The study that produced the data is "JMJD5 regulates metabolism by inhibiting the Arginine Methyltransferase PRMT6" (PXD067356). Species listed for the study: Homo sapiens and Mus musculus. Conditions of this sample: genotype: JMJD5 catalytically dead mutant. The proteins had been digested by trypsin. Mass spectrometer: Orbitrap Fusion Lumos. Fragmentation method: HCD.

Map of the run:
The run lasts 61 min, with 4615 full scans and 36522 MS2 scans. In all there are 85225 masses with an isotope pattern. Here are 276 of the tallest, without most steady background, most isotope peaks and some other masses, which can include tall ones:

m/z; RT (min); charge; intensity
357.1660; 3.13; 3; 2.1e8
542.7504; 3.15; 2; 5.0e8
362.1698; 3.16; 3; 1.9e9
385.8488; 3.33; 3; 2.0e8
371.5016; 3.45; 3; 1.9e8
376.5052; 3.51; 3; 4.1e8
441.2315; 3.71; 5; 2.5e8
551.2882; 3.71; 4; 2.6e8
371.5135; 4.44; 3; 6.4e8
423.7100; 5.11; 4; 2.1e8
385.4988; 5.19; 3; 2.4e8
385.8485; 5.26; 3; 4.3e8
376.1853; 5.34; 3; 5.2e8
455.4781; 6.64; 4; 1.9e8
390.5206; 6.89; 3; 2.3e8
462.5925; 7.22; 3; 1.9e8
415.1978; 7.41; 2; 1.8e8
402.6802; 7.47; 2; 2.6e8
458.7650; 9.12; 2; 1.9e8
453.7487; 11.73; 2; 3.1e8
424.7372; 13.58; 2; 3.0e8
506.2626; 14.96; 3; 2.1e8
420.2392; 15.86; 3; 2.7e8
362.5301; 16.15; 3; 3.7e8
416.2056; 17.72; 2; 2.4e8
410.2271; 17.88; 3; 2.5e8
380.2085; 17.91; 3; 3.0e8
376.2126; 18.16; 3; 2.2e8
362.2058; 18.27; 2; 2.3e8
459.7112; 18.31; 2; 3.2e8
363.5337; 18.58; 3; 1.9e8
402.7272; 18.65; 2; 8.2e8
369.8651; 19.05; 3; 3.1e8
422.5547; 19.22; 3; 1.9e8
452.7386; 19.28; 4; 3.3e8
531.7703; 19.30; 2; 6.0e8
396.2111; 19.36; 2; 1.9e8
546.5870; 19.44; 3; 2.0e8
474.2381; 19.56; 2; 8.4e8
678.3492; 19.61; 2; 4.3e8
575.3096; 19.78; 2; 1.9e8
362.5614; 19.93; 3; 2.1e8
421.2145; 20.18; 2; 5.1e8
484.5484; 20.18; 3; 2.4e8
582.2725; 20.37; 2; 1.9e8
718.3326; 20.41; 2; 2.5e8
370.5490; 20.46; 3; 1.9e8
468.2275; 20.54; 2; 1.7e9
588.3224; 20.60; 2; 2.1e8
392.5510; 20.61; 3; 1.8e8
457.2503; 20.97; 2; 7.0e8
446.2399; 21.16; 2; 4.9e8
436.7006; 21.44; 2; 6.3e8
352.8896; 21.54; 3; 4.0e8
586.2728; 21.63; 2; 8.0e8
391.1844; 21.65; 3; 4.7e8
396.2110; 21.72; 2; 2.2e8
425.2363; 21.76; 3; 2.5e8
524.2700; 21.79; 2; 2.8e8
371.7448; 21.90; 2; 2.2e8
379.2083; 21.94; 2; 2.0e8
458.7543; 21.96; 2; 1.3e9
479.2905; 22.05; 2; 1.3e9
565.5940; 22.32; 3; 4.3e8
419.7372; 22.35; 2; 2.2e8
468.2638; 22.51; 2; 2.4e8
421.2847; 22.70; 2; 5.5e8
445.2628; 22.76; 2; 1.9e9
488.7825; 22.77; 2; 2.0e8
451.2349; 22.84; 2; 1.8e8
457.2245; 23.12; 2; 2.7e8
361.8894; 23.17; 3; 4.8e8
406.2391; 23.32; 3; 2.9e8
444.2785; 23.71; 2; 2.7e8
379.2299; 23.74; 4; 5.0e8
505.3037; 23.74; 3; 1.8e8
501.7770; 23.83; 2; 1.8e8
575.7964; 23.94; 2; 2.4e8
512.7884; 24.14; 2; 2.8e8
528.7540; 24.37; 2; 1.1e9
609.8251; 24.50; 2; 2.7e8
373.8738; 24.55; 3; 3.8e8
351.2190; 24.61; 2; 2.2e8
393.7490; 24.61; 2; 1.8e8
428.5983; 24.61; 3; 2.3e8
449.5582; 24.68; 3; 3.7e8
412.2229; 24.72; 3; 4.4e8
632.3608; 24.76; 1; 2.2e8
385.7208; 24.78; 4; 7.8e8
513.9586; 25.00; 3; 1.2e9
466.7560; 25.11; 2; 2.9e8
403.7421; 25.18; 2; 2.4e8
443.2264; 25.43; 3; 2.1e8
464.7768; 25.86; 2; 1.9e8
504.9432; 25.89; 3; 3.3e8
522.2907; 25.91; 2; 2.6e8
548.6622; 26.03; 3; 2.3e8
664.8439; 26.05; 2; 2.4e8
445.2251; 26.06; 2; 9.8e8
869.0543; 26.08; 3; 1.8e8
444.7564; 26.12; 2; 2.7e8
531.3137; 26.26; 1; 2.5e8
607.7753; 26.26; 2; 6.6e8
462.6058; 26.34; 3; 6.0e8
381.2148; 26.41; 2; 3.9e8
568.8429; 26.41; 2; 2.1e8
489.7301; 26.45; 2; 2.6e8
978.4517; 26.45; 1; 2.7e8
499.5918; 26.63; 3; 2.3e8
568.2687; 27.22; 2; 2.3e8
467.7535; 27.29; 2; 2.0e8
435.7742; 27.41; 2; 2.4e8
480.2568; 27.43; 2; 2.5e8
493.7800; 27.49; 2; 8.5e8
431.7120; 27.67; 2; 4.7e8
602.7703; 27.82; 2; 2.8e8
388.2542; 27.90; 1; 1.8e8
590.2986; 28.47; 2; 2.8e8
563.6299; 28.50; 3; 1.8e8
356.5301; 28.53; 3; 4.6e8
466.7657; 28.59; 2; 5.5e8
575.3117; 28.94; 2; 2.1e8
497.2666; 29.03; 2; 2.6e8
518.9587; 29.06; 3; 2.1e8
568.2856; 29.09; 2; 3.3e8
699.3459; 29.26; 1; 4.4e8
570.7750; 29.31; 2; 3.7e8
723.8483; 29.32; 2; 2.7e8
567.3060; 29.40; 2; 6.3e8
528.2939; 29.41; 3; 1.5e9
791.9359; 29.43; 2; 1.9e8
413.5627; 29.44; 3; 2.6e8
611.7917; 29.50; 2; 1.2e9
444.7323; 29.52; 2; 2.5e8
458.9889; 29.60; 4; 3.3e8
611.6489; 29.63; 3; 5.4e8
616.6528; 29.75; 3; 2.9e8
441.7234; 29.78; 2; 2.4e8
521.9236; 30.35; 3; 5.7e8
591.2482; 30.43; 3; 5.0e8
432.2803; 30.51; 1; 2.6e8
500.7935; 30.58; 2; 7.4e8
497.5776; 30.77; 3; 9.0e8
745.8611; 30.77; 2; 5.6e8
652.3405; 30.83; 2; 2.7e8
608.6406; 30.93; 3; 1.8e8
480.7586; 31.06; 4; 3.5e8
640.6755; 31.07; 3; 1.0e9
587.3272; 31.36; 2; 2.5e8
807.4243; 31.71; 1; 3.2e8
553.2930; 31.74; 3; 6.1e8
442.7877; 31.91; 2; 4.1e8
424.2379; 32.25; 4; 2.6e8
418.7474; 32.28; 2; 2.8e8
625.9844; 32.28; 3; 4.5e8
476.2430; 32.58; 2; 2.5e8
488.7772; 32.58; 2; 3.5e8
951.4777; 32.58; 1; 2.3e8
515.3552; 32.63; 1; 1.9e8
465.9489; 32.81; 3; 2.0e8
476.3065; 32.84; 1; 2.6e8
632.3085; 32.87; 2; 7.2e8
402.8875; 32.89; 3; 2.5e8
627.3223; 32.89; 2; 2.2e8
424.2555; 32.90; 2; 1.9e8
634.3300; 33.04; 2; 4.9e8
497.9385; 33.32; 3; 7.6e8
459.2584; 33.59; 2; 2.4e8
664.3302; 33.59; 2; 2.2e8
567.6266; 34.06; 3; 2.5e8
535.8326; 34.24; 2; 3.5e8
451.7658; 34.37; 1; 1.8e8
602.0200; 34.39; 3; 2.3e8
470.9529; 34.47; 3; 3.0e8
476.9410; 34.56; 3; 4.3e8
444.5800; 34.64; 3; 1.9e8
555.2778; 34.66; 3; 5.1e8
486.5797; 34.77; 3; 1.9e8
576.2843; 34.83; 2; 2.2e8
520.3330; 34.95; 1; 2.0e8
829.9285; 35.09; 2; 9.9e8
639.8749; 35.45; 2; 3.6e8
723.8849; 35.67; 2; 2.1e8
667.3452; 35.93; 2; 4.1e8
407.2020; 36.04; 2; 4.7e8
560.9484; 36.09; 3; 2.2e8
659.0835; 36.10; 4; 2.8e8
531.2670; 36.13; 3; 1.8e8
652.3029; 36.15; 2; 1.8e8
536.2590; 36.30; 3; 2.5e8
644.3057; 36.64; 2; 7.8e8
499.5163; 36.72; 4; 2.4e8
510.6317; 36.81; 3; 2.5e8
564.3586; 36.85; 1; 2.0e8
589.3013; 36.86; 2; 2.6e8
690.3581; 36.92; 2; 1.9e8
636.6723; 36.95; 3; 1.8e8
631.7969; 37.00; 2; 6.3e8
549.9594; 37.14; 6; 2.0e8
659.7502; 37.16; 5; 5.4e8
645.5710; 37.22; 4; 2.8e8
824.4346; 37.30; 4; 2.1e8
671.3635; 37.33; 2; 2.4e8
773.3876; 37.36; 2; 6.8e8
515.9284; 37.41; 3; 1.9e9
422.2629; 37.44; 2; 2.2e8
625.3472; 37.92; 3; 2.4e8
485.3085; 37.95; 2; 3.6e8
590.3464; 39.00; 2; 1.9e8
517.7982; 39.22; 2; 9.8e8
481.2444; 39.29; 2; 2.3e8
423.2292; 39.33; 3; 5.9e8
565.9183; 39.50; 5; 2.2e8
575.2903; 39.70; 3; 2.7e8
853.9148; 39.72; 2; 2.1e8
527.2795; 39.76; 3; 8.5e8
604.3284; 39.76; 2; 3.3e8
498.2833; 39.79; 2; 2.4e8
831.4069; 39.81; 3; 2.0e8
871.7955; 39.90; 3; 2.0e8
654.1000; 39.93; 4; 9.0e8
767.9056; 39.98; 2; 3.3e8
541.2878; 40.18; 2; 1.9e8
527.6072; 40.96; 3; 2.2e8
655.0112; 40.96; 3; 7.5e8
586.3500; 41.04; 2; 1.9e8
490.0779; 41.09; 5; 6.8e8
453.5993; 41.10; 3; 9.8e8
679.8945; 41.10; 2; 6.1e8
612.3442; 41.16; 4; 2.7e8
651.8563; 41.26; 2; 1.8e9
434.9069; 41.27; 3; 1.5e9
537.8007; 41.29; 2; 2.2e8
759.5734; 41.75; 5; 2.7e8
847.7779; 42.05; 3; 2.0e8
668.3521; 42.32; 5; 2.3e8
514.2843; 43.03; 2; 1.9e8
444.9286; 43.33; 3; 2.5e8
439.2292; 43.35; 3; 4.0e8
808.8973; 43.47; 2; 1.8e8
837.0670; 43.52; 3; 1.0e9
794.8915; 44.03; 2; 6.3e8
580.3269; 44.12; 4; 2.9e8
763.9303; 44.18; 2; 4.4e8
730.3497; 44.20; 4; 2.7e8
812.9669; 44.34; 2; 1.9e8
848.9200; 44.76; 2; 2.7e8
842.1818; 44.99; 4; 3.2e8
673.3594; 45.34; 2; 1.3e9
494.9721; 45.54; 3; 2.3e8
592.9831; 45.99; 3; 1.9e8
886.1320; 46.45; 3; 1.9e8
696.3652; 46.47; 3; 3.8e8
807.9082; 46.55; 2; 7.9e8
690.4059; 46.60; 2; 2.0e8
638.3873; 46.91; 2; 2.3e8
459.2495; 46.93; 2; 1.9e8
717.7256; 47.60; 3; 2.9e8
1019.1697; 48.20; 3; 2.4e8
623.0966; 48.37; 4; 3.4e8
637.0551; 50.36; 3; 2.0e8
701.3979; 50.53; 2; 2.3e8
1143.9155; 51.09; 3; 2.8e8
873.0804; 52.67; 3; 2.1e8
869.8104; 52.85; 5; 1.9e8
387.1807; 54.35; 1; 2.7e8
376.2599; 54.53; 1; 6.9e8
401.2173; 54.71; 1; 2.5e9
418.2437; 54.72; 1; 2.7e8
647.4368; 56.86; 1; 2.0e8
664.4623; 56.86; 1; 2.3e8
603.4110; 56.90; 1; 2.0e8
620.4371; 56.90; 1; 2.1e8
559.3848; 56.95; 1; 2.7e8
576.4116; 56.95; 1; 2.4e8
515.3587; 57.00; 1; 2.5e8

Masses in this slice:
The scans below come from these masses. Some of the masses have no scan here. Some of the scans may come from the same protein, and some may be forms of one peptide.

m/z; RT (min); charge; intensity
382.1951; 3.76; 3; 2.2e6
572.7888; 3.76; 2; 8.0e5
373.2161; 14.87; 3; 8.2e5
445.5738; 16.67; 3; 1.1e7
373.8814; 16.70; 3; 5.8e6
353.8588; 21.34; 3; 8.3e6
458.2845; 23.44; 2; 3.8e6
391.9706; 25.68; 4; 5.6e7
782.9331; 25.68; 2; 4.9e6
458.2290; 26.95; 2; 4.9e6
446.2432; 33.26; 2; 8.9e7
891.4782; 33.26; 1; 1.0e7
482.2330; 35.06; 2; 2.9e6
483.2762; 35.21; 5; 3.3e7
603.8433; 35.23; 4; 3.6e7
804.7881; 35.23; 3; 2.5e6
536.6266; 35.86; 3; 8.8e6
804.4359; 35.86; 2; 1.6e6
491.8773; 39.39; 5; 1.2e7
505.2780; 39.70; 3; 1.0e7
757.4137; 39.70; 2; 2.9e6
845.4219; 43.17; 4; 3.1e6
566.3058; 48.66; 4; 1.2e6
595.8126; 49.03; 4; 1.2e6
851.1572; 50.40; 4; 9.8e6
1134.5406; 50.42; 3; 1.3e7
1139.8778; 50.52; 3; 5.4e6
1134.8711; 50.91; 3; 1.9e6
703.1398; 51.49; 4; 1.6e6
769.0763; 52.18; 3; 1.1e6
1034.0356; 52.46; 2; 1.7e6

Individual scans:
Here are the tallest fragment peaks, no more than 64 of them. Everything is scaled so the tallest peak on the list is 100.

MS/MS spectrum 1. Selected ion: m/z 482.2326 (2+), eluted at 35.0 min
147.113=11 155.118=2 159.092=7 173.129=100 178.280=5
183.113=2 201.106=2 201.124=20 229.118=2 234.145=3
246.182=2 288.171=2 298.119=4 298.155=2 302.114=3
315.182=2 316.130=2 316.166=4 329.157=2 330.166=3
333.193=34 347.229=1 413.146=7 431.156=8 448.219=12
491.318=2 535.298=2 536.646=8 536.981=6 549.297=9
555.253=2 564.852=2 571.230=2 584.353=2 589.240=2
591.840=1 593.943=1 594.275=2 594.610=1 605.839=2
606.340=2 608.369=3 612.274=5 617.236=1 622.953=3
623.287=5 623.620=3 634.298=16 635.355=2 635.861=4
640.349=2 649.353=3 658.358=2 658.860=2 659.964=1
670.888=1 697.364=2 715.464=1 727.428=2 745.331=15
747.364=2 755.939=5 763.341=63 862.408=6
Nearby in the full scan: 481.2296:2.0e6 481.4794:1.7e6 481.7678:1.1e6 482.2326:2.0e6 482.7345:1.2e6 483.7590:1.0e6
Peptide candidates:
  TVEWDWK	99%
Source protein: SUMO-interacting motif-containing protein 1 (SIMC1, Q8NDZ2)
Annotation:
- 173.129: a2
- 763.341: y5
- 333.193: y2
- 201.124: b2
- 634.298: y4
- 745.331: y5-H2O
- 448.219: y3
- 147.113: y1
- 431.156: internal-EWD
- 413.146: internal-EWD-H2O
- 159.092: imm. W
- 862.408: y6
- 298.119: internal-EW-H2O
- 316.166: y2-NH3
- 330.166: b3
- 302.114: internal-WD
- 315.182: y2-H2O
- 316.130: internal-EW
- 183.113: b2-H2O
- 229.118: internal-VE
- 617.236: internal-EWDW

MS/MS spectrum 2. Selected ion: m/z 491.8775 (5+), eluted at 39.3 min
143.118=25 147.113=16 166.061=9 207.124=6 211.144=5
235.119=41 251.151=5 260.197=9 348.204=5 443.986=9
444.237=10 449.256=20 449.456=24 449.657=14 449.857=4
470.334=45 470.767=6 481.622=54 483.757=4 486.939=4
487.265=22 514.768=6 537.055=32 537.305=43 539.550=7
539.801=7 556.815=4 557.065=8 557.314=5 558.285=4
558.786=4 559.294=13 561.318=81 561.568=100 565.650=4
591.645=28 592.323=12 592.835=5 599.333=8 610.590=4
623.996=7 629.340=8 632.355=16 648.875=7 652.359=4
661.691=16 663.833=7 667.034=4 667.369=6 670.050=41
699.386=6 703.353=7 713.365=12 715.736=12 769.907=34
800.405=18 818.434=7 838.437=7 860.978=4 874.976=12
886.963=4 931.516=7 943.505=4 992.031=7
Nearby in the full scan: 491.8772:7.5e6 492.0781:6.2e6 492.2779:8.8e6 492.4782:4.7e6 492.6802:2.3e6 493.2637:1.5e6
Peptide candidates:
  (carb)-GIPHLVTHDARTIRYPDPLIK	30%
Source protein: Small ribosomal subunit protein eS4, X isoform (RPS4X, P62701) (or a close relative), if the peptide is right
Annotation:
- 561.318: b5
- 481.622: y12³⁺
- 470.334: y4
- 670.050: y17³⁺
- 449.456: y19⁵⁺ M+1
- 449.256: y19⁵⁺
- 632.355: y16³⁺
- 147.113: y1
- 449.657: y19⁵⁺ M+2
- 715.736: y18³⁺
- 260.197: y2
- 599.333: y15³⁺
- 348.204: internal-IPH
- 449.857: y19⁵⁺ M+3
- 565.650: y14³⁺

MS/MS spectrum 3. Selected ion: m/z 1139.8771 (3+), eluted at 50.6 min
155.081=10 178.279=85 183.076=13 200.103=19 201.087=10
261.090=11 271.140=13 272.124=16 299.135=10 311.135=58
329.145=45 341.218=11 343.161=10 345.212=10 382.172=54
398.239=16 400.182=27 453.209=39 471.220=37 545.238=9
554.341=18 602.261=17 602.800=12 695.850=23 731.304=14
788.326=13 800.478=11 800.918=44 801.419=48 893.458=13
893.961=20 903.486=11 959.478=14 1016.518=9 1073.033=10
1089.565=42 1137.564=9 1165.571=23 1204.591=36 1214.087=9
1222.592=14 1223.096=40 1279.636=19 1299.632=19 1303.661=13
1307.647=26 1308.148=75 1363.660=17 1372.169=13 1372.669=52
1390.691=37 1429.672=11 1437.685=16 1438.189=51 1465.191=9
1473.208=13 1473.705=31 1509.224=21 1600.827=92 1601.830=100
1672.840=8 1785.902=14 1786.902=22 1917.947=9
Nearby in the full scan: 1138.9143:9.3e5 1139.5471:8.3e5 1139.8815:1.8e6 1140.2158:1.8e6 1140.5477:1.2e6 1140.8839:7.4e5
Peptide candidates:
  EAQAAMEGLNGQDLM(ox)GQPISVDWC(cam)FVRGPPK	85%
Source protein: RNA-binding protein 8A (RBM8A, Q9Y5S9)
Annotation:
- 311.135: b3-H2O
- 382.172: b4-H2O
- 329.145: b3
- 453.209: b5-H2O
- 471.220: b5
- 400.182: b4
- 1786.902: y15 M+1
- 893.961: y15²⁺ M+1
- 554.341: y5
- 602.261: b6
- 398.239: y4
- 731.304: b7
- 1785.902: y15
- 893.458: y15²⁺
- 271.140: internal-AQA
- 788.326: b8
- 183.076: b2-H2O
- 800.478: y7
- 341.218: y3
- 201.087: b2
- 1465.191: y26-H2O²⁺

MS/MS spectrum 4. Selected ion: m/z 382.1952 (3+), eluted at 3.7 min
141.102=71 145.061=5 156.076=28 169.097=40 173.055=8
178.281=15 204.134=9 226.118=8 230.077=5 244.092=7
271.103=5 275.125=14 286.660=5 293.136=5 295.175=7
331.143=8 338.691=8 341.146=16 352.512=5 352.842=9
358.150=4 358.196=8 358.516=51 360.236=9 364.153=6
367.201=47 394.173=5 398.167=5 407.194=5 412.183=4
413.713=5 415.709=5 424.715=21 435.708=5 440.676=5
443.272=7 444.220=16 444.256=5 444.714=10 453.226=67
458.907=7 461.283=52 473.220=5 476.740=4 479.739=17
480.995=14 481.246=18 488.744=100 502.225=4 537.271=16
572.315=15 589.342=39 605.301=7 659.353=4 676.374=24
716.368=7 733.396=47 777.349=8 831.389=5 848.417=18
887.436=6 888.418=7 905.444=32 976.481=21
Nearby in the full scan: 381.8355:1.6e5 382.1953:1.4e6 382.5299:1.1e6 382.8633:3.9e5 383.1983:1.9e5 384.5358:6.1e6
Peptide candidates:
  APAGDGSQTRGK	99%
Source protein: HAUS augmin-like complex subunit 8 (HAUS8, Q9BT25)
Annotation:
- 488.744: y10²⁺
- 141.102: a2
- 453.226: y9²⁺
- 461.283: y4
- 358.516: y11³⁺
- 367.201: y7²⁺
- 733.396: y7
- 169.097: b2
- 589.342: y5
- 905.444: y9
- 676.374: y6
- 424.715: y8²⁺
- 976.481: y10
- 848.417: y8
- 479.739: y10-H2O²⁺
- 444.220: y9-H2O²⁺
- 537.271: y11²⁺
- 341.146: internal-PAGD
- 572.315: y5-NH3
- 444.714: y9-NH3²⁺
- 204.134: y2
- 360.236: y3
- 173.055: internal-GD
- 226.118: internal-PAG
- 338.691: y6²⁺
- 358.196: y7-H2O²⁺
- 443.272: y4-H2O
- 244.092: internal-AGD
- 888.418: y9-NH3
- 716.368: y7-NH3
- 295.175: y5²⁺
- 887.436: y9-H2O
- 394.173: b5-H2O
- 230.077: internal-GDG
- 398.167: internal-PAGDG
- 145.061: internal-GS
- 415.709: y8-H2O²⁺
- 831.389: y8-NH3
- 444.256: y4-NH3
- 286.660: y5-NH3²⁺
- 412.183: b5
- 659.353: y6-NH3

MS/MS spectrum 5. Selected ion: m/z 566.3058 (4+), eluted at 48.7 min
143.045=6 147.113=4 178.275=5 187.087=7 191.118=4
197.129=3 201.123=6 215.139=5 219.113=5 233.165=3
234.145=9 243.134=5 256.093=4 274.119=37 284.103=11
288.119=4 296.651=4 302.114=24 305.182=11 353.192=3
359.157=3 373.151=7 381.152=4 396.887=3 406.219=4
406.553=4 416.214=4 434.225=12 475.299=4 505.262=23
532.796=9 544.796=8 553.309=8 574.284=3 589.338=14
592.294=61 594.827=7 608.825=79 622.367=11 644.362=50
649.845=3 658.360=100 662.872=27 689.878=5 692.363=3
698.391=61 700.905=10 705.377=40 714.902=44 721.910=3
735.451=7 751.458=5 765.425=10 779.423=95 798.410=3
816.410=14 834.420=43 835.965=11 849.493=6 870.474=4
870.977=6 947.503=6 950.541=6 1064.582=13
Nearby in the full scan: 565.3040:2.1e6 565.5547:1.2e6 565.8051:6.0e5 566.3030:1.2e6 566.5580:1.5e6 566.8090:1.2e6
Peptide candidates:
  DLELRRSFAQVLELSAEASK	99%
Source protein: HAUS augmin-like complex subunit 8 (HAUS8, Q9BT25)
Annotation:
- 658.360: b11²⁺
- 779.423: b13²⁺
- 608.825: b10²⁺
- 592.294: y6
- 714.902: b12²⁺
- 834.420: y8
- 705.377: y7
- 505.262: y5
- 816.410: y8-H2O
- 434.225: y4
- 305.182: y3
- 835.965: b14²⁺
- 234.145: y2
- 544.796: b9²⁺
- 201.123: a2
- 947.503: y9
- 219.113: internal-FA
- 215.139: internal-LE-CO
- 243.134: internal-LE
- 296.651: y6²⁺
- 147.113: y1
- 416.214: y4-H2O
- 406.553: b10³⁺ M+1
- 870.474: b7
- 406.219: b10³⁺
- 191.118: internal-FA-CO
- 288.119: internal-SAE
- 353.192: y7²⁺
- 574.284: y6-H2O
- 649.845: b11-NH3²⁺
- 359.157: internal-SAEA

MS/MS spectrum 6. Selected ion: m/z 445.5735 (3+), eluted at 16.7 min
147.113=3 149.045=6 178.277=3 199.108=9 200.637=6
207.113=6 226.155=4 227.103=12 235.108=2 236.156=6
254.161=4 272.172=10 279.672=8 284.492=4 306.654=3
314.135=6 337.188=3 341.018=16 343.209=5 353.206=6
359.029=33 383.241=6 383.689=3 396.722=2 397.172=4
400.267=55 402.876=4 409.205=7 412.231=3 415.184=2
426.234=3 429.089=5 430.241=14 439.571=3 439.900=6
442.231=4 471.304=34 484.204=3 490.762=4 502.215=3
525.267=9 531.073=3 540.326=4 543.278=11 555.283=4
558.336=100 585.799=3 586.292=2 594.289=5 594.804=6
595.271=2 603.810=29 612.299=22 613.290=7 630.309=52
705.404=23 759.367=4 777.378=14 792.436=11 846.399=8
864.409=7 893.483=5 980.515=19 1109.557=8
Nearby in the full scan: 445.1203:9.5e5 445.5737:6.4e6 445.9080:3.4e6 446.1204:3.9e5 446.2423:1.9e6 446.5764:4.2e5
Peptide candidates:
  KPESTSFSAPRK	99%
Source protein: HAUS augmin-like complex subunit 8 (HAUS8, Q9BT25)
Annotation:
- 558.336: y5
- 400.267: y3
- 630.309: b6
- 471.304: y4
- 603.810: y11²⁺
- 705.404: y6
- 612.299: b6-H2O
- 980.515: y9
- 777.378: b7
- 227.103: internal-PE
- 792.436: y7
- 543.278: b5
- 199.108: internal-PE-CO
- 525.267: b5-H2O
- 279.672: y5²⁺
- 846.399: b8-H2O
- 1109.557: y10
- 864.409: b8
- 594.804: b11²⁺
- 207.113: internal-SF-CO
- 439.900: precursor-NH3³⁺
- 200.637: y3²⁺
- 353.206: y6²⁺
- 383.241: y3-NH3
- 236.156: y4²⁺
- 314.135: internal-PES
- 893.483: y8
- 226.155: b2
- 254.161: internal-PR
- 402.876: y11³⁺
- 540.326: y5-H2O
- 442.231: b4
- 759.367: b7-H2O
- 555.283: y10²⁺
- 490.762: y9²⁺
- 147.113: y1
- 306.654: b6-H2O²⁺
- 502.215: internal-PESTS
- 439.571: precursor-H2O³⁺
- 585.799: b11-H2O²⁺
- 412.231: internal-SAPR
- 337.188: b3-H2O
- 415.184: internal-PEST
- 586.292: b11-NH3²⁺
- 396.722: y7²⁺
- 235.108: internal-SF

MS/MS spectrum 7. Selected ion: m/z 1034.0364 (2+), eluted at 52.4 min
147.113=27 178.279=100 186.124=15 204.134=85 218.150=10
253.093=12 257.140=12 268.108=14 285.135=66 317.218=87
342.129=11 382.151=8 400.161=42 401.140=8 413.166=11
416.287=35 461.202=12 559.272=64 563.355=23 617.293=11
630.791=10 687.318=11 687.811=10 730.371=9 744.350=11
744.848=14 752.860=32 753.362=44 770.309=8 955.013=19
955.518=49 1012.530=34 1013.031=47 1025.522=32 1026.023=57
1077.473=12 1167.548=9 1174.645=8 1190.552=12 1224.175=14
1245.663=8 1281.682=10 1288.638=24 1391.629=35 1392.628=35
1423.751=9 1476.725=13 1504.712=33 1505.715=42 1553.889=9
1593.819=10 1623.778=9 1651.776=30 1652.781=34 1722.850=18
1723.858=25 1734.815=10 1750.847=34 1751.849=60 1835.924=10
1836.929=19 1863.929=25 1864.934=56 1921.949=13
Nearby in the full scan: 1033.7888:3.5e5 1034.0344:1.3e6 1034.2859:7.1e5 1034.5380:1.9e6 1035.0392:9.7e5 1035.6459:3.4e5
Peptide candidates:
  (carb)-DANGNSFATRLSNIFVIGK	50%
Source protein: Small ribosomal subunit protein eS4, X isoform (RPS4X, P62701), if the peptide is right
Annotation:
- 317.218: y3
- 204.134: y2
- 1751.849: b16 M+1
- 1026.023: precursor-NH3²⁺ M+1
- 1864.934: b17 M+1
- 753.362: b14²⁺ M+1
- 1505.715: b14 M+1
- 1392.628: b13 M+1
- 1391.629: b13
- 416.287: y4
- 1652.781: b15 M+1
- 1750.847: b16
- 1504.712: b14
- 1025.522: precursor-NH3²⁺
- 752.860: b14²⁺
- 1651.776: b15
- 147.113: y1
- 1863.929: b17
- 1723.858: a16 M+1
- 563.355: y5
- 955.013: y18²⁺
- 1722.850: a16
- 186.124: y2-H2O
- 744.848: b14-NH3²⁺ M+1
- 1476.725: a14
- 1077.473: b10
- 1190.552: b11
- 744.350: b14-NH3²⁺
- 687.318: b13-H2O²⁺
- 687.811: b13-NH3²⁺
- 1623.778: a15
- 401.140: b4

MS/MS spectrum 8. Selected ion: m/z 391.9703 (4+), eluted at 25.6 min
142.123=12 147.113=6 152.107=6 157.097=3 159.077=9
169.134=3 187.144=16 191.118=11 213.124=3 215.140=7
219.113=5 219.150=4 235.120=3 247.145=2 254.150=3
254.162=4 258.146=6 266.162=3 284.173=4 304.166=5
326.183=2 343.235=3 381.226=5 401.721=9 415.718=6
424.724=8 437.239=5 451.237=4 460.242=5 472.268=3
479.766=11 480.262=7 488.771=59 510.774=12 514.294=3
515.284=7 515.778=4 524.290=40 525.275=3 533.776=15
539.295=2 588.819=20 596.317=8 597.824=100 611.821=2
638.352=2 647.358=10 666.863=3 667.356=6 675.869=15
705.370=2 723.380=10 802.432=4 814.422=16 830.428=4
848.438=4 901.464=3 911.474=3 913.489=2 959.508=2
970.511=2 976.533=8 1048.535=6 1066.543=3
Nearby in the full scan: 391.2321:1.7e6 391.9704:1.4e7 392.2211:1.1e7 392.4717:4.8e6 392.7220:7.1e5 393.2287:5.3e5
Peptide candidates:
  LTGVFAPRPSTGPHK	99%
Source protein: Small ribosomal subunit protein eS4, X isoform (RPS4X, P62701) (or a close relative)
Annotation:
- 597.824: y11²⁺
- 488.771: y9²⁺
- 524.290: y10²⁺
- 588.819: y11-H2O²⁺
- 187.144: a2
- 675.869: y13²⁺
- 479.766: y9-H2O²⁺
- 191.118: y3²⁺
- 647.358: y12²⁺
- 723.380: y7
- 159.077: internal-TG
- 976.533: y9
- 596.317: internal-PRPSTG
- 215.140: b2
- 515.284: y10-H2O²⁺
- 480.262: y9-NH3²⁺
- 667.356: y13-NH3²⁺
- 147.113: y1
- 258.146: internal-TGV
- 304.166: internal-GVF
- 381.226: y3
- 219.113: internal-FA
- 254.162: internal-PR
- 219.150: internal-VF-CO
- 284.173: y2
- 515.778: y10-NH3²⁺
- 157.097: internal-GV
- 235.120: internal-PH
- 254.150: b3-H2O
- 666.863: y13-H2O²⁺
- 472.268: internal-FAPR
- 266.162: y2-H2O
- 959.508: y9-NH3
- 705.370: y7-H2O
- 539.295: y5
- 247.145: internal-VF
- 638.352: y12-H2O²⁺
- 326.183: y9³⁺

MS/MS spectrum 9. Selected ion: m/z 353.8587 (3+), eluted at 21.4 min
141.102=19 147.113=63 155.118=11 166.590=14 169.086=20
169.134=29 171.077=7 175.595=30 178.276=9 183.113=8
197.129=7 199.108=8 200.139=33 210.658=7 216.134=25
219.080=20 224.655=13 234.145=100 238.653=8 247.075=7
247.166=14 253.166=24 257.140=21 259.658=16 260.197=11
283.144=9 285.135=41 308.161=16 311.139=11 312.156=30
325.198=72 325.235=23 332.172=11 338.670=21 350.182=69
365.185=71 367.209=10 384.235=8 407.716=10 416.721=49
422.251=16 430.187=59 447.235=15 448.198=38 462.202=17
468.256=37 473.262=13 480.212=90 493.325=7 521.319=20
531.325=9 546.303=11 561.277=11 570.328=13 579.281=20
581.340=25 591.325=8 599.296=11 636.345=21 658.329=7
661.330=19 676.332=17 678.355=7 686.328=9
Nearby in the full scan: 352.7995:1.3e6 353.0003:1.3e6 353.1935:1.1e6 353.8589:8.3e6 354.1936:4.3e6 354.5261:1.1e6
Peptide candidates:
  NIRPVDMSK	50%
  NLRPVDMSK	50%
Mass alone cannot separate the I and L versions.
Source protein: EH domain-binding protein 1 (EHBP1, Q8NDI1)
Annotation, taking the likeliest candidate:
- 234.145: y2
- 480.212: y4
- 365.185: y3
- 147.113: y1
- 416.721: y7²⁺
- 468.256: internal-RPVD
- 200.139: a2
- 312.156: internal-PVD
- 216.134: y2-H2O
- 338.670: y6²⁺
- 579.281: y5
- 676.332: y6
- 462.202: y4-H2O
- 473.262: y8²⁺
- 407.716: y7-H2O²⁺
- 367.209: b3-NH3
- 384.235: b3
- 658.329: y6-H2O
- 678.355: b6-NH3

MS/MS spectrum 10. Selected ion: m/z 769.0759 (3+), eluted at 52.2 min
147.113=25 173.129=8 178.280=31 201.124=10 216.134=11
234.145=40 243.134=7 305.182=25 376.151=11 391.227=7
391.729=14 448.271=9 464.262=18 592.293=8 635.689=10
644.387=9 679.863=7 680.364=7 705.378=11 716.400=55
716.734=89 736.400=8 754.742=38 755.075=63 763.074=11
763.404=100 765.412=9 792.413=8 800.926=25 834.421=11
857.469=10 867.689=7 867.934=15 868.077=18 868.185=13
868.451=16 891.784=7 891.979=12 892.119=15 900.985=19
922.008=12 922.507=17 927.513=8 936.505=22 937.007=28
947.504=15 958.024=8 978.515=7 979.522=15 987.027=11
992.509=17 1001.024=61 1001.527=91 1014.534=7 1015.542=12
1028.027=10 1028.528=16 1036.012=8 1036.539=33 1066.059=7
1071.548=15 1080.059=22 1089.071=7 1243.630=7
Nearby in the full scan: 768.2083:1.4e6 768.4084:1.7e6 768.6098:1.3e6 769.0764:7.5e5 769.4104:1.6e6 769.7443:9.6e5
Peptide candidates: no confident match

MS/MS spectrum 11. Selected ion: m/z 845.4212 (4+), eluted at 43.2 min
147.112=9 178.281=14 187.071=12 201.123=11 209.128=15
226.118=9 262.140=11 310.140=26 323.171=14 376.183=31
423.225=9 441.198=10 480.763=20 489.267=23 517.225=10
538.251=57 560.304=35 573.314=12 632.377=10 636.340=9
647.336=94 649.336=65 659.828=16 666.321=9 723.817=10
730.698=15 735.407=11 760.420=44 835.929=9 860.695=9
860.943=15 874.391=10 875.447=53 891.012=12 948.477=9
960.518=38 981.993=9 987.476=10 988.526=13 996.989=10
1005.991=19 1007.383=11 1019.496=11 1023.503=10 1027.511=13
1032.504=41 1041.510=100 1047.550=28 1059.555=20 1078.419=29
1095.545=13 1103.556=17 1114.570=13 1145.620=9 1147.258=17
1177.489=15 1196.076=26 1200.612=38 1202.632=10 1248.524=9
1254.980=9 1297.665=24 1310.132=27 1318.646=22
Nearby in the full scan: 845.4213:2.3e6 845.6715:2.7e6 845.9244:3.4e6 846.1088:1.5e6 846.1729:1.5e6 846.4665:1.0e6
Peptide candidates:
  ADSSGVGKGDLQSTLLEGHGTAPPDLDLSAINDK	99%
Source protein: HAUS augmin-like complex subunit 8 (HAUS8, Q9BT25)
Annotation:
- 1041.510: b22²⁺
- 647.336: y6
- 649.336: y12²⁺
- 538.251: internal-PPDLD
- 875.447: y8
- 760.420: y7
- 1032.504: b22-H2O²⁺
- 1200.612: y11
- 560.304: y5
- 376.183: y3
- 1310.132: b27²⁺
- 1196.076: b25²⁺
- 310.140: internal-PPD
- 1297.665: y12
- 489.267: y4
- 1005.991: b21²⁺
- 1103.556: y10
- 988.526: y9
- 187.071: b2
- 201.123: internal-LS
- 262.140: y2
- 517.225: b6
- 874.391: b10
- 996.989: b21-H2O²⁺
- 987.476: b11
- 441.198: internal-PDLD
- 147.112: y1
- 423.225: internal-PPDL
- 981.993: y19²⁺

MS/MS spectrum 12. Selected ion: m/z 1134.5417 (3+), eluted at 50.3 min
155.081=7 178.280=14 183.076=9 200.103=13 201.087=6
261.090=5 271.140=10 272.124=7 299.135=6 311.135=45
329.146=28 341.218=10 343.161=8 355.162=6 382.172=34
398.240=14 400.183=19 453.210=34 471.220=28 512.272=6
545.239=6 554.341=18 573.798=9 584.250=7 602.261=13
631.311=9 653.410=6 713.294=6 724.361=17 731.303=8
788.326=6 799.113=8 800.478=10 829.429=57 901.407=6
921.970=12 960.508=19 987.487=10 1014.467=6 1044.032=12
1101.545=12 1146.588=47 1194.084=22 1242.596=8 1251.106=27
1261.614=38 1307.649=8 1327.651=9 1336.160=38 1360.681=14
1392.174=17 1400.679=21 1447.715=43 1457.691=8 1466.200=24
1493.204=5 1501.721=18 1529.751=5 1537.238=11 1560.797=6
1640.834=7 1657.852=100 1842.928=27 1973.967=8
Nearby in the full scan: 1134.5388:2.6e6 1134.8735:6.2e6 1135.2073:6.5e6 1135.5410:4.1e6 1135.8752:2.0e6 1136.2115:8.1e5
Against scan 3, the neutral mass is about 16.01 Da lighter. The peaks in common include that scan's b5, b6, b7, b8, y3, y4, y5 and y7.
Peptide candidates:
  EAQAAMEGLNGQDLMGQPISVDWC(cam)FVRGPPK	99%
Source protein: RNA-binding protein 8A (RBM8A, Q9Y5S9)
Annotation:
- 1657.852: y14
- 829.429: y14²⁺
- 1146.588: y9
- 311.135: b3-H2O
- 1447.715: y12
- 1336.160: y24²⁺
- 1261.614: y10
- 382.172: b4-H2O
- 453.210: b5-H2O
- 471.220: b5
- 329.146: b3
- 1842.928: y16
- 1251.106: y22²⁺
- 1466.200: y26²⁺
- 1194.084: y21²⁺
- 1400.679: y25²⁺
- 960.508: y8
- 400.183: b4
- 1501.721: y27²⁺
- 554.341: y5
- 724.361: y12²⁺
- 1392.174: y25-NH3²⁺
- 398.240: y4
- 1360.681: y11
- 200.103: internal-AQ
- 602.261: b6
- 1044.032: y18²⁺
- 921.970: y16²⁺
- 1101.545: y19²⁺
- 1537.238: y28²⁺
- 987.487: y17²⁺
- 800.478: y7
- 271.140: internal-AQA
- 341.218: y3
- 631.311: y10²⁺
- 573.798: y9²⁺
- 1327.651: y24-NH3²⁺
- 183.076: b2-H2O
- 1973.967: y17
- 1307.649: y23²⁺
- 1242.596: y22-NH3²⁺
- 1457.691: y26-NH3²⁺
- 731.303: b7
- 155.081: internal-GP
- 584.250: b6-H2O
- 1640.834: y14-NH3
- 512.272: internal-PISVD
- 1560.797: y13
- 653.410: y6
- 201.087: b2
- 901.407: b9
- 713.294: b7-H2O
- 788.326: b8
- 261.090: internal-ME
- 1493.204: y27-NH3²⁺

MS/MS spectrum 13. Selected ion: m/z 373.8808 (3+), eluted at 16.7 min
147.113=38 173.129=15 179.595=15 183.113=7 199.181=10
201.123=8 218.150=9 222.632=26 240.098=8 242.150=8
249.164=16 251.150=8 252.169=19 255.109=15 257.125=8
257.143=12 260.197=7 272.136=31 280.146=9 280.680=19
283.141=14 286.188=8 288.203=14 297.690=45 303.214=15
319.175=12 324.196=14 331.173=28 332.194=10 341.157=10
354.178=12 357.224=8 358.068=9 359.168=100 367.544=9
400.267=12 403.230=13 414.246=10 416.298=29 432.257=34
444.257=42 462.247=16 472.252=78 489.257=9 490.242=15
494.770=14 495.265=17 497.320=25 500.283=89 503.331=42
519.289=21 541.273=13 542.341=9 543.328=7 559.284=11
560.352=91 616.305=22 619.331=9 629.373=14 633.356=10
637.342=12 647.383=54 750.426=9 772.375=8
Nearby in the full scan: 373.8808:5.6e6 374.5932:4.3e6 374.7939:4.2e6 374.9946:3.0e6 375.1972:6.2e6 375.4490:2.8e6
Peptide candidates:
  IQQLHPANAK	99%
Source protein: SUMO-interacting motif-containing protein 1 (SIMC1, Q8NDZ2)
Annotation:
- 500.283: y5
- 147.113: y1
- 495.265: y9-NH3²⁺
- 403.230: y4
- 319.175: y6²⁺
- 637.342: y6
- 332.194: y3
- 218.150: y2
- 750.426: y7
- 201.123: y2-NH3
- 242.150: b2
Likely co-fragmented peptide: DRSLSGSLRK [z=3] - b2 272.136, y2 303.214, b3 359.168, y3 416.298, b4 472.252, y4 503.331, b5 559.284, y5 560.352, b6 616.305, y6 647.383

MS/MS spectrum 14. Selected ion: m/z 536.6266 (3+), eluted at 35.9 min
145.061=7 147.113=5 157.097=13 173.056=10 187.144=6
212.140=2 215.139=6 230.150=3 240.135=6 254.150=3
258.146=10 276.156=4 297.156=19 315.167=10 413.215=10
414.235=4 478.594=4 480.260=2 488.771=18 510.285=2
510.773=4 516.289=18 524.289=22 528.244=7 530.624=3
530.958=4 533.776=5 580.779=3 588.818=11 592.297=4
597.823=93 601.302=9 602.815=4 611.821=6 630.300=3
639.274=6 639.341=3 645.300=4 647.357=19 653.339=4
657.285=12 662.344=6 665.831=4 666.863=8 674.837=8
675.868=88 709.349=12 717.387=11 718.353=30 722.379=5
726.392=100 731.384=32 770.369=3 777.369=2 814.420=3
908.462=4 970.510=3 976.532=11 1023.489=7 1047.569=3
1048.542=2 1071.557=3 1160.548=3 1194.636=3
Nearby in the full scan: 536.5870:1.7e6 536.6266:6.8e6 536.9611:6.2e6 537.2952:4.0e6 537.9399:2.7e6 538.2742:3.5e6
Against scan 8, the neutral mass is about 43.01 Da heavier. Recurring here: scan 8's y1, y9, y9²⁺, y10²⁺, y11²⁺, y12²⁺ and y13²⁺. Moved by the same mass: that scan's b2 to 258.146.
Peptide candidates:
  (carb)-LTGVFAPRPSTGPHK	85%
Source protein: Small ribosomal subunit protein eS4, X isoform (RPS4X, P62701) (or a close relative)
Annotation:
- 726.392: y14²⁺
- 597.823: y11²⁺
- 675.868: y13²⁺
- 731.384: b14²⁺
- 524.289: y10²⁺
- 297.156: b3-H2O
- 647.357: y12²⁺
- 488.771: y9²⁺
- 157.097: b1
- 588.818: y11-H2O²⁺
- 976.532: y9
- 717.387: y14-H2O²⁺
- 258.146: b2
- 315.167: b3
- 666.863: y13-H2O²⁺
- 240.135: b2-H2O
- 147.113: y1
- 722.379: b14-H2O²⁺
- 530.958: precursor-H2O³⁺ M+1
- 414.235: b4
- 1194.636: y11
- 530.624: precursor-H2O³⁺
- 230.150: a2
- 1047.569: y10
- 480.260: y9-NH3²⁺

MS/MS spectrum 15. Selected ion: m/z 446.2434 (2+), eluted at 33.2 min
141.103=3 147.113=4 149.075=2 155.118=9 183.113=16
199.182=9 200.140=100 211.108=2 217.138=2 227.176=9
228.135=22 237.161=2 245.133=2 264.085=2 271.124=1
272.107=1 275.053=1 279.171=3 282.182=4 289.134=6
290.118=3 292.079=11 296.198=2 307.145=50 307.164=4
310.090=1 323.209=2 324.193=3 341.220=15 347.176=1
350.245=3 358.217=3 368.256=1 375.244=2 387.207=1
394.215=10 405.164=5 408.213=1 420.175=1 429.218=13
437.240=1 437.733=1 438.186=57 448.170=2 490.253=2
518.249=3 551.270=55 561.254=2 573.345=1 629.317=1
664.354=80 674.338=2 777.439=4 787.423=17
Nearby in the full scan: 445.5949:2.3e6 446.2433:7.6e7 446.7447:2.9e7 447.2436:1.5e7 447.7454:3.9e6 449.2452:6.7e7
Peptide candidates:
  NLLIMC(cam)K	99%
Source protein: HAUS augmin-like complex subunit 8 (HAUS8, Q9BT25)
Annotation:
- 200.140: a2
- 664.354: y5
- 438.186: y3
- 551.270: y4
- 307.145: y2
- 228.135: b2
- 341.220: b3
- 292.079: internal-MC(cam)
- 199.182: internal-LL-CO
- 227.176: internal-LL
- 289.134: y2-H2O
- 405.164: internal-IMC(cam)
- 147.113: y1
- 777.439: y6
- 290.118: y2-NH3
- 358.217: internal-LIM
- 324.193: b3-NH3
- 518.249: internal-LIMC(cam)
- 323.209: b3-H2O
- 264.085: internal-MC(cam)-CO
- 217.138: internal-IM-CO
- 211.108: b2-NH3
- 245.133: internal-IM
- 420.175: y3-H2O
- 437.733: precursor-NH3²⁺
- 437.240: precursor-H2O²⁺

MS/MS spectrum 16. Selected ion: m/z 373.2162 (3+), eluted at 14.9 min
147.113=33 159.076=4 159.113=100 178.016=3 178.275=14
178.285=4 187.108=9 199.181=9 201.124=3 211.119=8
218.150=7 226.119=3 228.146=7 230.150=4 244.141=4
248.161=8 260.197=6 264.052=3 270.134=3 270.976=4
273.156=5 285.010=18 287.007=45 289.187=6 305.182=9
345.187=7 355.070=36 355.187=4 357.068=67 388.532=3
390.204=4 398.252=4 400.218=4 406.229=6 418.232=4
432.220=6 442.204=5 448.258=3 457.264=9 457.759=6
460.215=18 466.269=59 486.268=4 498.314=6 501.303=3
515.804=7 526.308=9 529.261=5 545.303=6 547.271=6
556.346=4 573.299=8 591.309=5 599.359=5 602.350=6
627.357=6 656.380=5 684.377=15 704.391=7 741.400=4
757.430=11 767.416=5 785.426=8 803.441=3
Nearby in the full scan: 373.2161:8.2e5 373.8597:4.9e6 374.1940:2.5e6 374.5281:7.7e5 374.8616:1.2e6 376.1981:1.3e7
Peptide candidates:
  SVARIGQTGTK	99%
Source protein: Cell division cycle protein 27 homolog (CDC27, P30260)
Annotation:
- 159.113: a2
- 466.269: y9²⁺
- 147.113: y1
- 187.108: b2
- 457.264: y9-H2O²⁺
- 305.182: y3
- 248.161: y2
- 573.299: y6-H2O
- 515.804: y10²⁺
- 704.391: y7
- 406.229: y4
- 457.759: y9-NH3²⁺
- 591.309: y6
- 400.218: internal-IGQT
- 230.150: a3
- 486.268: b10²⁺
- 398.252: internal-ARIG

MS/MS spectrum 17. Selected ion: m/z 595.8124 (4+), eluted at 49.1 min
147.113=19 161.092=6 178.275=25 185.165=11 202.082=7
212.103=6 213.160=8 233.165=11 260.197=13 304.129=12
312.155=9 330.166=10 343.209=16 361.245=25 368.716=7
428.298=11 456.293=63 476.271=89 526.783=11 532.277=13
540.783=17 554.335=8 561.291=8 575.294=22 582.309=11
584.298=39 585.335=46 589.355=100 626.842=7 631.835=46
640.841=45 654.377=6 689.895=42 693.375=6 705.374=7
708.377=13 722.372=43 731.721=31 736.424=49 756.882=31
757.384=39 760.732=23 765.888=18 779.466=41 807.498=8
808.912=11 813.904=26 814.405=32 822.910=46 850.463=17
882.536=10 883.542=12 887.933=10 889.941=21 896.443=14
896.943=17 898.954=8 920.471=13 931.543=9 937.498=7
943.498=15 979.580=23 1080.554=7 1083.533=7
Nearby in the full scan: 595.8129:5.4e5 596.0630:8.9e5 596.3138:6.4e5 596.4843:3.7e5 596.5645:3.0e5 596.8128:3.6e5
Peptide candidates:
  RVSIEPNFHSLYSNFLDTLK	99%
Source protein: CCR4-NOT transcription complex subunit 1 (CNOT1, A5YKK6)
Annotation:
- 589.355: y5
- 476.271: y4
- 456.293: b4
- 736.424: y6
- 822.910: b14²⁺
- 585.335: b5
- 631.835: b11-H2O²⁺
- 640.841: b11²⁺
- 722.372: b12²⁺
- 757.384: b13-H2O²⁺ M+1
- 584.298: b10²⁺
- 814.405: b14-H2O²⁺ M+1
- 756.882: b13-H2O²⁺
- 813.904: b14-H2O²⁺
- 361.245: y3
- 575.294: b10-H2O²⁺
- 889.941: y15-NH3²⁺
- 147.113: y1
- 765.888: b13²⁺
- 850.463: y7
- 896.943: b15²⁺ M+1
- 540.783: b9²⁺
- 343.209: b3
- 943.498: b8
- 896.443: b15²⁺
- 260.197: y2
- 920.471: y8-NH3
- 428.298: a4
- 887.933: b15-NH3²⁺
- 330.166: internal-SIE
- 312.155: internal-SIE-H2O
- 937.498: y8
- 368.716: y6²⁺
- 1080.554: b9
- 202.082: internal-SN
- 1083.533: y9-NH3
- 212.103: internal-PN

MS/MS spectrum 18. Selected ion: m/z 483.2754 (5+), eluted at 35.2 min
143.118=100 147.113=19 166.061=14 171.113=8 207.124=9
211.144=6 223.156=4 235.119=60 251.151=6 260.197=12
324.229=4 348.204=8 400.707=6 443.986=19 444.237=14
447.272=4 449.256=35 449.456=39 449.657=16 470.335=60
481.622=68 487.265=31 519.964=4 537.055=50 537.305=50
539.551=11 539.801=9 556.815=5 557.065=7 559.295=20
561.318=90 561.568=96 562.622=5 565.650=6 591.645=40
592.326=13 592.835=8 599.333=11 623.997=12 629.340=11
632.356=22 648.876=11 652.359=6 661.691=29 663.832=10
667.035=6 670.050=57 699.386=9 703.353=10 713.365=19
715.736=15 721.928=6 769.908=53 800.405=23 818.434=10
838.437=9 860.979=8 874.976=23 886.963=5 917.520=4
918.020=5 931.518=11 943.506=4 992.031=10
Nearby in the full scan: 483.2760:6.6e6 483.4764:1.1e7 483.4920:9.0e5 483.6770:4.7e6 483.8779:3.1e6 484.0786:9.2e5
Peptide candidates:
  GIPHLVTHDARTIRYPDPLIK	99%
Source protein: Small ribosomal subunit protein eS4, X isoform (RPS4X, P62701) (or a close relative)
Annotation:
- 143.118: a2
- 481.622: y12³⁺
- 470.335: y4
- 670.050: y17³⁺
- 449.456: y19⁵⁺ M+1
- 449.256: y19⁵⁺
- 632.356: y16³⁺
- 147.113: y1
- 449.657: y19⁵⁺ M+2
- 715.736: y18³⁺
- 260.197: y2
- 599.333: b11²⁺
- 171.113: b2
- 348.204: internal-IPH
- 565.650: y14³⁺
- 721.928: y12²⁺
- 324.229: internal-PLI
- 447.272: internal-PHLV
- 519.964: y13³⁺

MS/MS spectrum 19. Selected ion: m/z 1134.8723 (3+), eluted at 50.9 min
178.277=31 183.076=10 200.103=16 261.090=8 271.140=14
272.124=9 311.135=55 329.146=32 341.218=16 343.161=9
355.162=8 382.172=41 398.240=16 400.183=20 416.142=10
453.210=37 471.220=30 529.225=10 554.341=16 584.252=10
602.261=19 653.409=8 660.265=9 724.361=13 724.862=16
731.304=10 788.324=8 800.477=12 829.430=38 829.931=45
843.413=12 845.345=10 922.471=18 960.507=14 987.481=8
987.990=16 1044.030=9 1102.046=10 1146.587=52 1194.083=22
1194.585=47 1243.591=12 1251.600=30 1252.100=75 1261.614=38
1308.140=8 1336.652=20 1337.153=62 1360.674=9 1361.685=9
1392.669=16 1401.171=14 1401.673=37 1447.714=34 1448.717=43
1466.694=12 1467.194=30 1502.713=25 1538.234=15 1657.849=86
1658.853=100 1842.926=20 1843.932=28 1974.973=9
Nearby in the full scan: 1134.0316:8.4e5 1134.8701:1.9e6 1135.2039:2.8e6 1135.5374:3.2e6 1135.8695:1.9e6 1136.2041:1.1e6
Relative to scan 12, the neutral mass is about 0.99 Da heavier. Recurring here: that scan's y12, y12²⁺, y14, y14²⁺, y16, y17²⁺, y18²⁺ and y21²⁺. Moved by the same mass, divided by the ion's charge: scan 12's y22²⁺ to 1251.600, y23²⁺ to 1308.140, y24²⁺ to 1336.652, y25²⁺ to 1401.171, y26²⁺ to 1466.694.
Peptide candidates:
  EAQAAMEGLN(deam)GQDLMGQPISVDWC(cam)FVRGPPK	75%
  EAQAAMEGLNGQDLMGQ(deam)PISVDWC(cam)FVRGPPK	20%
Localization is not certain.
Source protein: RNA-binding protein 8A (RBM8A, Q9Y5S9)
Annotation, taking the likeliest candidate:
- 1658.853: y14 M+1
- 1657.849: y14
- 1252.100: y22²⁺ M+1
- 311.135: b3-H2O
- 1146.587: y9
- 1194.585: y21²⁺ M+1
- 829.931: y14²⁺ M+1
- 1448.717: y12 M+1
- 382.172: b4-H2O
- 1261.614: y10
- 829.430: y14²⁺
- 1401.673: y25²⁺ M+1
- 453.210: b5-H2O
- 1447.714: y12
- 329.146: b3
- 1251.600: y22²⁺
- 471.220: b5
- 1467.194: y26²⁺ M+1
- 1843.932: y16 M+1
- 1194.083: y21²⁺
- 1842.926: y16
- 1336.652: y24²⁺
- 400.183: b4
- 602.261: b6
- 398.240: y4
- 1392.669: y25-NH3²⁺
- 724.862: y12²⁺ M+1
- 554.341: y5
- 987.990: y17²⁺ M+1
- 200.103: internal-AQ
- 341.218: y3
- 1401.171: y25²⁺
- 271.140: internal-AQA
- 960.507: y8
- 724.361: y12²⁺
- 800.477: y7
- 1466.694: y26²⁺
- 416.142: internal-N(deam)GQD
- 731.304: b7
- 584.252: b6-H2O
- 183.076: b2-H2O
- 1044.030: y18²⁺
- 1361.685: y11 M+1
- 343.161: internal-GLN(deam)G
- 1360.674: y11
- 1308.140: y23²⁺
- 653.409: y6
- 261.090: internal-ME
- 987.481: y17²⁺
- 788.324: b8

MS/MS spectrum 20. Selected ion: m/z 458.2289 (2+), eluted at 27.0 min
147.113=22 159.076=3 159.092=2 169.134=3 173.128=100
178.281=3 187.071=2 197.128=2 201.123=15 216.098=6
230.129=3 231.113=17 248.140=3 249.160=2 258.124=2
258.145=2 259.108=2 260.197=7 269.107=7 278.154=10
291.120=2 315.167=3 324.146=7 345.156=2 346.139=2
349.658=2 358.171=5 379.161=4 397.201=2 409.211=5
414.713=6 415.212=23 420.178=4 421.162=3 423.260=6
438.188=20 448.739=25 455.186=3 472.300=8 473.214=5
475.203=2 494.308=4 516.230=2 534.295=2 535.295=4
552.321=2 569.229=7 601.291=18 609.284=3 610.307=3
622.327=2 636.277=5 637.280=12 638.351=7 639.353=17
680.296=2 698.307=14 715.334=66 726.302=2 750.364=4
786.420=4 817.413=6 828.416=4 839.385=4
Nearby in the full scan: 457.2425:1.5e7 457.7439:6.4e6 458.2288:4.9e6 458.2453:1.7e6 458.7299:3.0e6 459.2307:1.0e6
Peptide candidates:
  EGKWHMK	99%
Source protein: HAUS augmin-like complex, subunit 6 (Haus6, Q6NV99, Mus musculus)
Annotation:
- 415.212: y3
- 147.113: y1
- 601.291: y4
- 278.154: y2
- 315.167: b3
- 159.076: a2
- 397.201: y3-H2O
- 159.092: imm. W
- 187.071: b2

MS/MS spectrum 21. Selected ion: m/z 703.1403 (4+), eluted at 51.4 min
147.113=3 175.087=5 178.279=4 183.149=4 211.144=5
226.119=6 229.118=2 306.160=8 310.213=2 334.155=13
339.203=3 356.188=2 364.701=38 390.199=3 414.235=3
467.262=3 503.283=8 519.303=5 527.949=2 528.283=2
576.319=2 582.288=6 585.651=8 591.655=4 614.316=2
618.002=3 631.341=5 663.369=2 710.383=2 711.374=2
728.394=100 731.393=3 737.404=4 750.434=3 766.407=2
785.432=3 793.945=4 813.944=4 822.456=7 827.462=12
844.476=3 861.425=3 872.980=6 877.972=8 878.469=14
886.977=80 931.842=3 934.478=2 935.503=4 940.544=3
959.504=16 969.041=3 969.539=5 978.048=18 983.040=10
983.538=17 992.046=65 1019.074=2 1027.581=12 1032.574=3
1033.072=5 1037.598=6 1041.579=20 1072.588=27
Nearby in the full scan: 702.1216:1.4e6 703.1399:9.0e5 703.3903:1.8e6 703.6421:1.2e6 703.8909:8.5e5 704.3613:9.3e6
Peptide candidates:
  QIEAFRSRLIQMLGEPLVPQLQDK	99%
Source protein: SUMO-interacting motif-containing protein 1 (SIMC1, Q8NDZ2)
Annotation:
- 728.394: y6
- 886.977: b15²⁺
- 992.046: b17²⁺
- 364.701: y6²⁺
- 1041.579: b18²⁺
- 983.538: b17-NH3²⁺
- 878.469: b15-NH3²⁺
- 827.462: y7
- 983.040: b17-H2O²⁺
- 503.283: y4
- 877.972: b15-H2O²⁺
- 822.456: b14²⁺
- 1037.598: y9
- 582.288: internal-PQLQD
- 226.119: internal-PQ
- 519.303: y9²⁺
- 211.144: internal-PL
- 631.341: y5
- 1033.072: y18²⁺
- 737.404: b12²⁺
- 935.503: b16²⁺
- 183.149: internal-PL-CO
- 813.944: b14-NH3²⁺
- 591.655: b15³⁺
- 793.945: b13²⁺
- 785.432: b13-NH3²⁺
- 940.544: y8
- 467.262: internal-PQLQ
- 147.113: y1
- 1032.574: b18-H2O²⁺
- 339.203: internal-PQL
- 390.199: y3
- 414.235: y7²⁺
- 663.369: b11-NH3²⁺
- 356.188: y6-NH3²⁺
- 310.213: internal-PLV
- 710.383: y6-H2O
- 614.316: y5-NH3
- 711.374: y6-NH3

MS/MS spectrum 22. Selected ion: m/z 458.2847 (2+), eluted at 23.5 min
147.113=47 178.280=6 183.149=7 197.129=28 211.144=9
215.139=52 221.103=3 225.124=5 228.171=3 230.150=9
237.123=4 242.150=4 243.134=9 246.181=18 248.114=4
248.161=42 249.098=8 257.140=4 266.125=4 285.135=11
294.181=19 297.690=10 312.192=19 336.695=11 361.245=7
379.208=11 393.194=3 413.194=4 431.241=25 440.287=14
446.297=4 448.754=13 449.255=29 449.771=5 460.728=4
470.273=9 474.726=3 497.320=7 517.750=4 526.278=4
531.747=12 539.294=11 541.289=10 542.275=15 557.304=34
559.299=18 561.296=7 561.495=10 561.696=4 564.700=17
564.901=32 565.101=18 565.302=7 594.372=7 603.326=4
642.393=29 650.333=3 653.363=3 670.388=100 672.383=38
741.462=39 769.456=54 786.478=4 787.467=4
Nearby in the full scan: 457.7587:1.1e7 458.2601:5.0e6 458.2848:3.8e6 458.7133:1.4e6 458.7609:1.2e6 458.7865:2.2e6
Peptide candidates:
  RAIESLVK	95%
Source protein: Sterol regulatory element-binding protein 2 (SREBF2, Q12772) (or a close relative)
Annotation:
- 670.388: b6
- 769.456: b7
- 215.139: y4-NH3²⁺
- 147.113: y1
- 741.462: a7
- 557.304: b5
- 642.393: a6
- 246.181: y2
- 539.294: b5-H2O
- 470.273: b4
- 449.771: precursor-NH3²⁺
- 446.297: y4
- 653.363: b6-NH3
- 228.171: y2-H2O

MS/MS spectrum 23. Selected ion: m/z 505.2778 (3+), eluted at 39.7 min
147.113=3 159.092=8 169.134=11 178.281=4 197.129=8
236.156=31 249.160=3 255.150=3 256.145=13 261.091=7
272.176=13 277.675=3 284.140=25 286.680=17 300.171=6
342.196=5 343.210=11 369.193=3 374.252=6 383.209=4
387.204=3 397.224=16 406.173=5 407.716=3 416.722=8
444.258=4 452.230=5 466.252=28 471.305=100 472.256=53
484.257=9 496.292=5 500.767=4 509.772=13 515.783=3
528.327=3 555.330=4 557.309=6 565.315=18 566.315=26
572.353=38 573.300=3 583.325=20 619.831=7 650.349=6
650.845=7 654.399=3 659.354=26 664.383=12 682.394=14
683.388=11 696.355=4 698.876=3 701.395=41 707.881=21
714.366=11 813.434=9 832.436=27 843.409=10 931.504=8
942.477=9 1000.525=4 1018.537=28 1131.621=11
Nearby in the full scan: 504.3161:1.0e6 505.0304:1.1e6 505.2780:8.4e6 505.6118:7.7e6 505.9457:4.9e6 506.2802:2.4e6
Peptide candidates:
  VPWLSVMETPARK	99%
Source protein: SUMO-interacting motif-containing protein 1 (SIMC1, Q8NDZ2)
Annotation:
- 471.305: y4
- 472.256: y12³⁺
- 701.395: y6
- 572.353: y5
- 236.156: y4²⁺
- 1018.537: y9
- 466.252: y8²⁺
- 832.436: y7
- 566.315: y10²⁺
- 659.354: y11²⁺
- 284.140: internal-PW
- 707.881: y12²⁺
- 583.325: b5
- 565.315: b5-H2O
- 286.680: y5²⁺
- 397.224: internal-PWL
- 682.394: b6
- 509.772: y9²⁺
- 272.176: internal-WL-CO
- 256.145: internal-PW-CO
- 664.383: b6-H2O
- 683.388: y6-H2O
- 169.134: a2
- 1131.621: y10
- 714.366: internal-PWLSVM
- 813.434: b7
- 942.477: b8
- 484.257: internal-PWLS
- 197.129: b2
- 416.722: y7²⁺
- 931.504: y8
- 159.092: imm. W
- 650.845: y11-NH3²⁺
- 261.091: internal-ME
- 557.309: y10-H2O²⁺
- 374.252: y3
- 300.171: internal-WL
- 650.349: y11-H2O²⁺
- 342.196: y6-H2O²⁺
- 496.292: b4
- 383.209: b3
- 555.330: y5-NH3
- 1000.525: y9-H2O
- 500.767: y9-H2O²⁺
- 147.113: y1
- 654.399: a6
- 387.204: internal-WLS
- 369.193: internal-WLS-H2O
- 277.675: y5-H2O²⁺
- 407.716: y7-H2O²⁺
- 698.876: y12-H2O²⁺

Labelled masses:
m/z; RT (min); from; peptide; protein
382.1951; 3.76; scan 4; APAGDGSQTRGK; HAUS8
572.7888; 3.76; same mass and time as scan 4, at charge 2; APAGDGSQTRGK; HAUS8
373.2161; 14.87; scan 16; SVARIGQTGTK; CDC27
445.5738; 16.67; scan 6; KPESTSFSAPRK; HAUS8
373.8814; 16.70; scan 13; IQQLHPANAK; SIMC1
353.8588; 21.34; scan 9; NIRPVDMSK (I or L uncertain); EHBP1
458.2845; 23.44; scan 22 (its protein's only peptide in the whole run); RAIESLVK; SREBF2 (or a close relative) (rests on one peptide)
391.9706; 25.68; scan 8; LTGVFAPRPSTGPHK; RPS4X (or a close relative)
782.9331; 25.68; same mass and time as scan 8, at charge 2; LTGVFAPRPSTGPHK; RPS4X (or a close relative)
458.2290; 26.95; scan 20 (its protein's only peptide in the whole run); EGKWHMK; Haus6 (rests on one peptide)
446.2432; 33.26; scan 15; NLLIMC(cam)K; HAUS8
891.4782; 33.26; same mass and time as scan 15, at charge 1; NLLIMC(cam)K; HAUS8
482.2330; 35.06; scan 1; TVEWDWK; SIMC1
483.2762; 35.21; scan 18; GIPHLVTHDARTIRYPDPLIK; RPS4X (or a close relative)
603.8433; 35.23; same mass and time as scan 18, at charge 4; GIPHLVTHDARTIRYPDPLIK; RPS4X (or a close relative)
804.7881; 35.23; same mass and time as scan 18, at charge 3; GIPHLVTHDARTIRYPDPLIK; RPS4X (or a close relative)
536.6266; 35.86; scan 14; (carb)-LTGVFAPRPSTGPHK; RPS4X (or a close relative)
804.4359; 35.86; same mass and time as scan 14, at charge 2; (carb)-LTGVFAPRPSTGPHK; RPS4X (or a close relative)
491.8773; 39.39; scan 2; (carb)-GIPHLVTHDARTIRYPDPLIK (only a guess); RPS4X (or a close relative), if the peptide is right
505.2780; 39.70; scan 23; VPWLSVMETPARK; SIMC1
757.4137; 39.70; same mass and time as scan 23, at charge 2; VPWLSVMETPARK; SIMC1
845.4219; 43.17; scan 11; ADSSGVGKGDLQSTLLEGHGTAPPDLDLSAINDK; HAUS8
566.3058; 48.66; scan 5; DLELRRSFAQVLELSAEASK; HAUS8
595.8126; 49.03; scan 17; RVSIEPNFHSLYSNFLDTLK; CNOT1
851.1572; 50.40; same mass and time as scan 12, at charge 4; EAQAAMEGLNGQDLMGQPISVDWC(cam)FVRGPPK; RBM8A
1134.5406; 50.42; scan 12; EAQAAMEGLNGQDLMGQPISVDWC(cam)FVRGPPK; RBM8A
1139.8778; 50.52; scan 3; EAQAAMEGLNGQDLM(ox)GQPISVDWC(cam)FVRGPPK; RBM8A
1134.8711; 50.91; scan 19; EAQAAMEGLN(deam)GQDLMGQPISVDWC(cam)FVRGPPK (site uncertain); RBM8A
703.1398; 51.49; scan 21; QIEAFRSRLIQMLGEPLVPQLQDK; SIMC1
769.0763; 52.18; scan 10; no label; -
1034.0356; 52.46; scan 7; (carb)-DANGNSFATRLSNIFVIGK (only a guess); RPS4X, if the peptide is right

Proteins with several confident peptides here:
- Scans 1, 13, 21 and 23: 4 peptides of SUMO-interacting motif-containing protein 1 (SIMC1, Q8NDZ2). These scans cover residues 389-401, 534-550 and 821-844 of its 872 residues.
- Scans 4, 5, 6, 11 and 15: 5 peptides of HAUS augmin-like complex subunit 8 (HAUS8, Q9BT25). These scans cover residues 50-61, 77-110, 126-137, 177-183 and 305-324 of its 410 residues.
- Scans 8, 14 and 18: 2 peptides of Small ribosomal subunit protein eS4, X isoform (RPS4X, P62701). These scans cover residues 23-37 and 135-155 of its 263 residues. Each could also come from a close relative. Scans 2 and 7 may belong here too.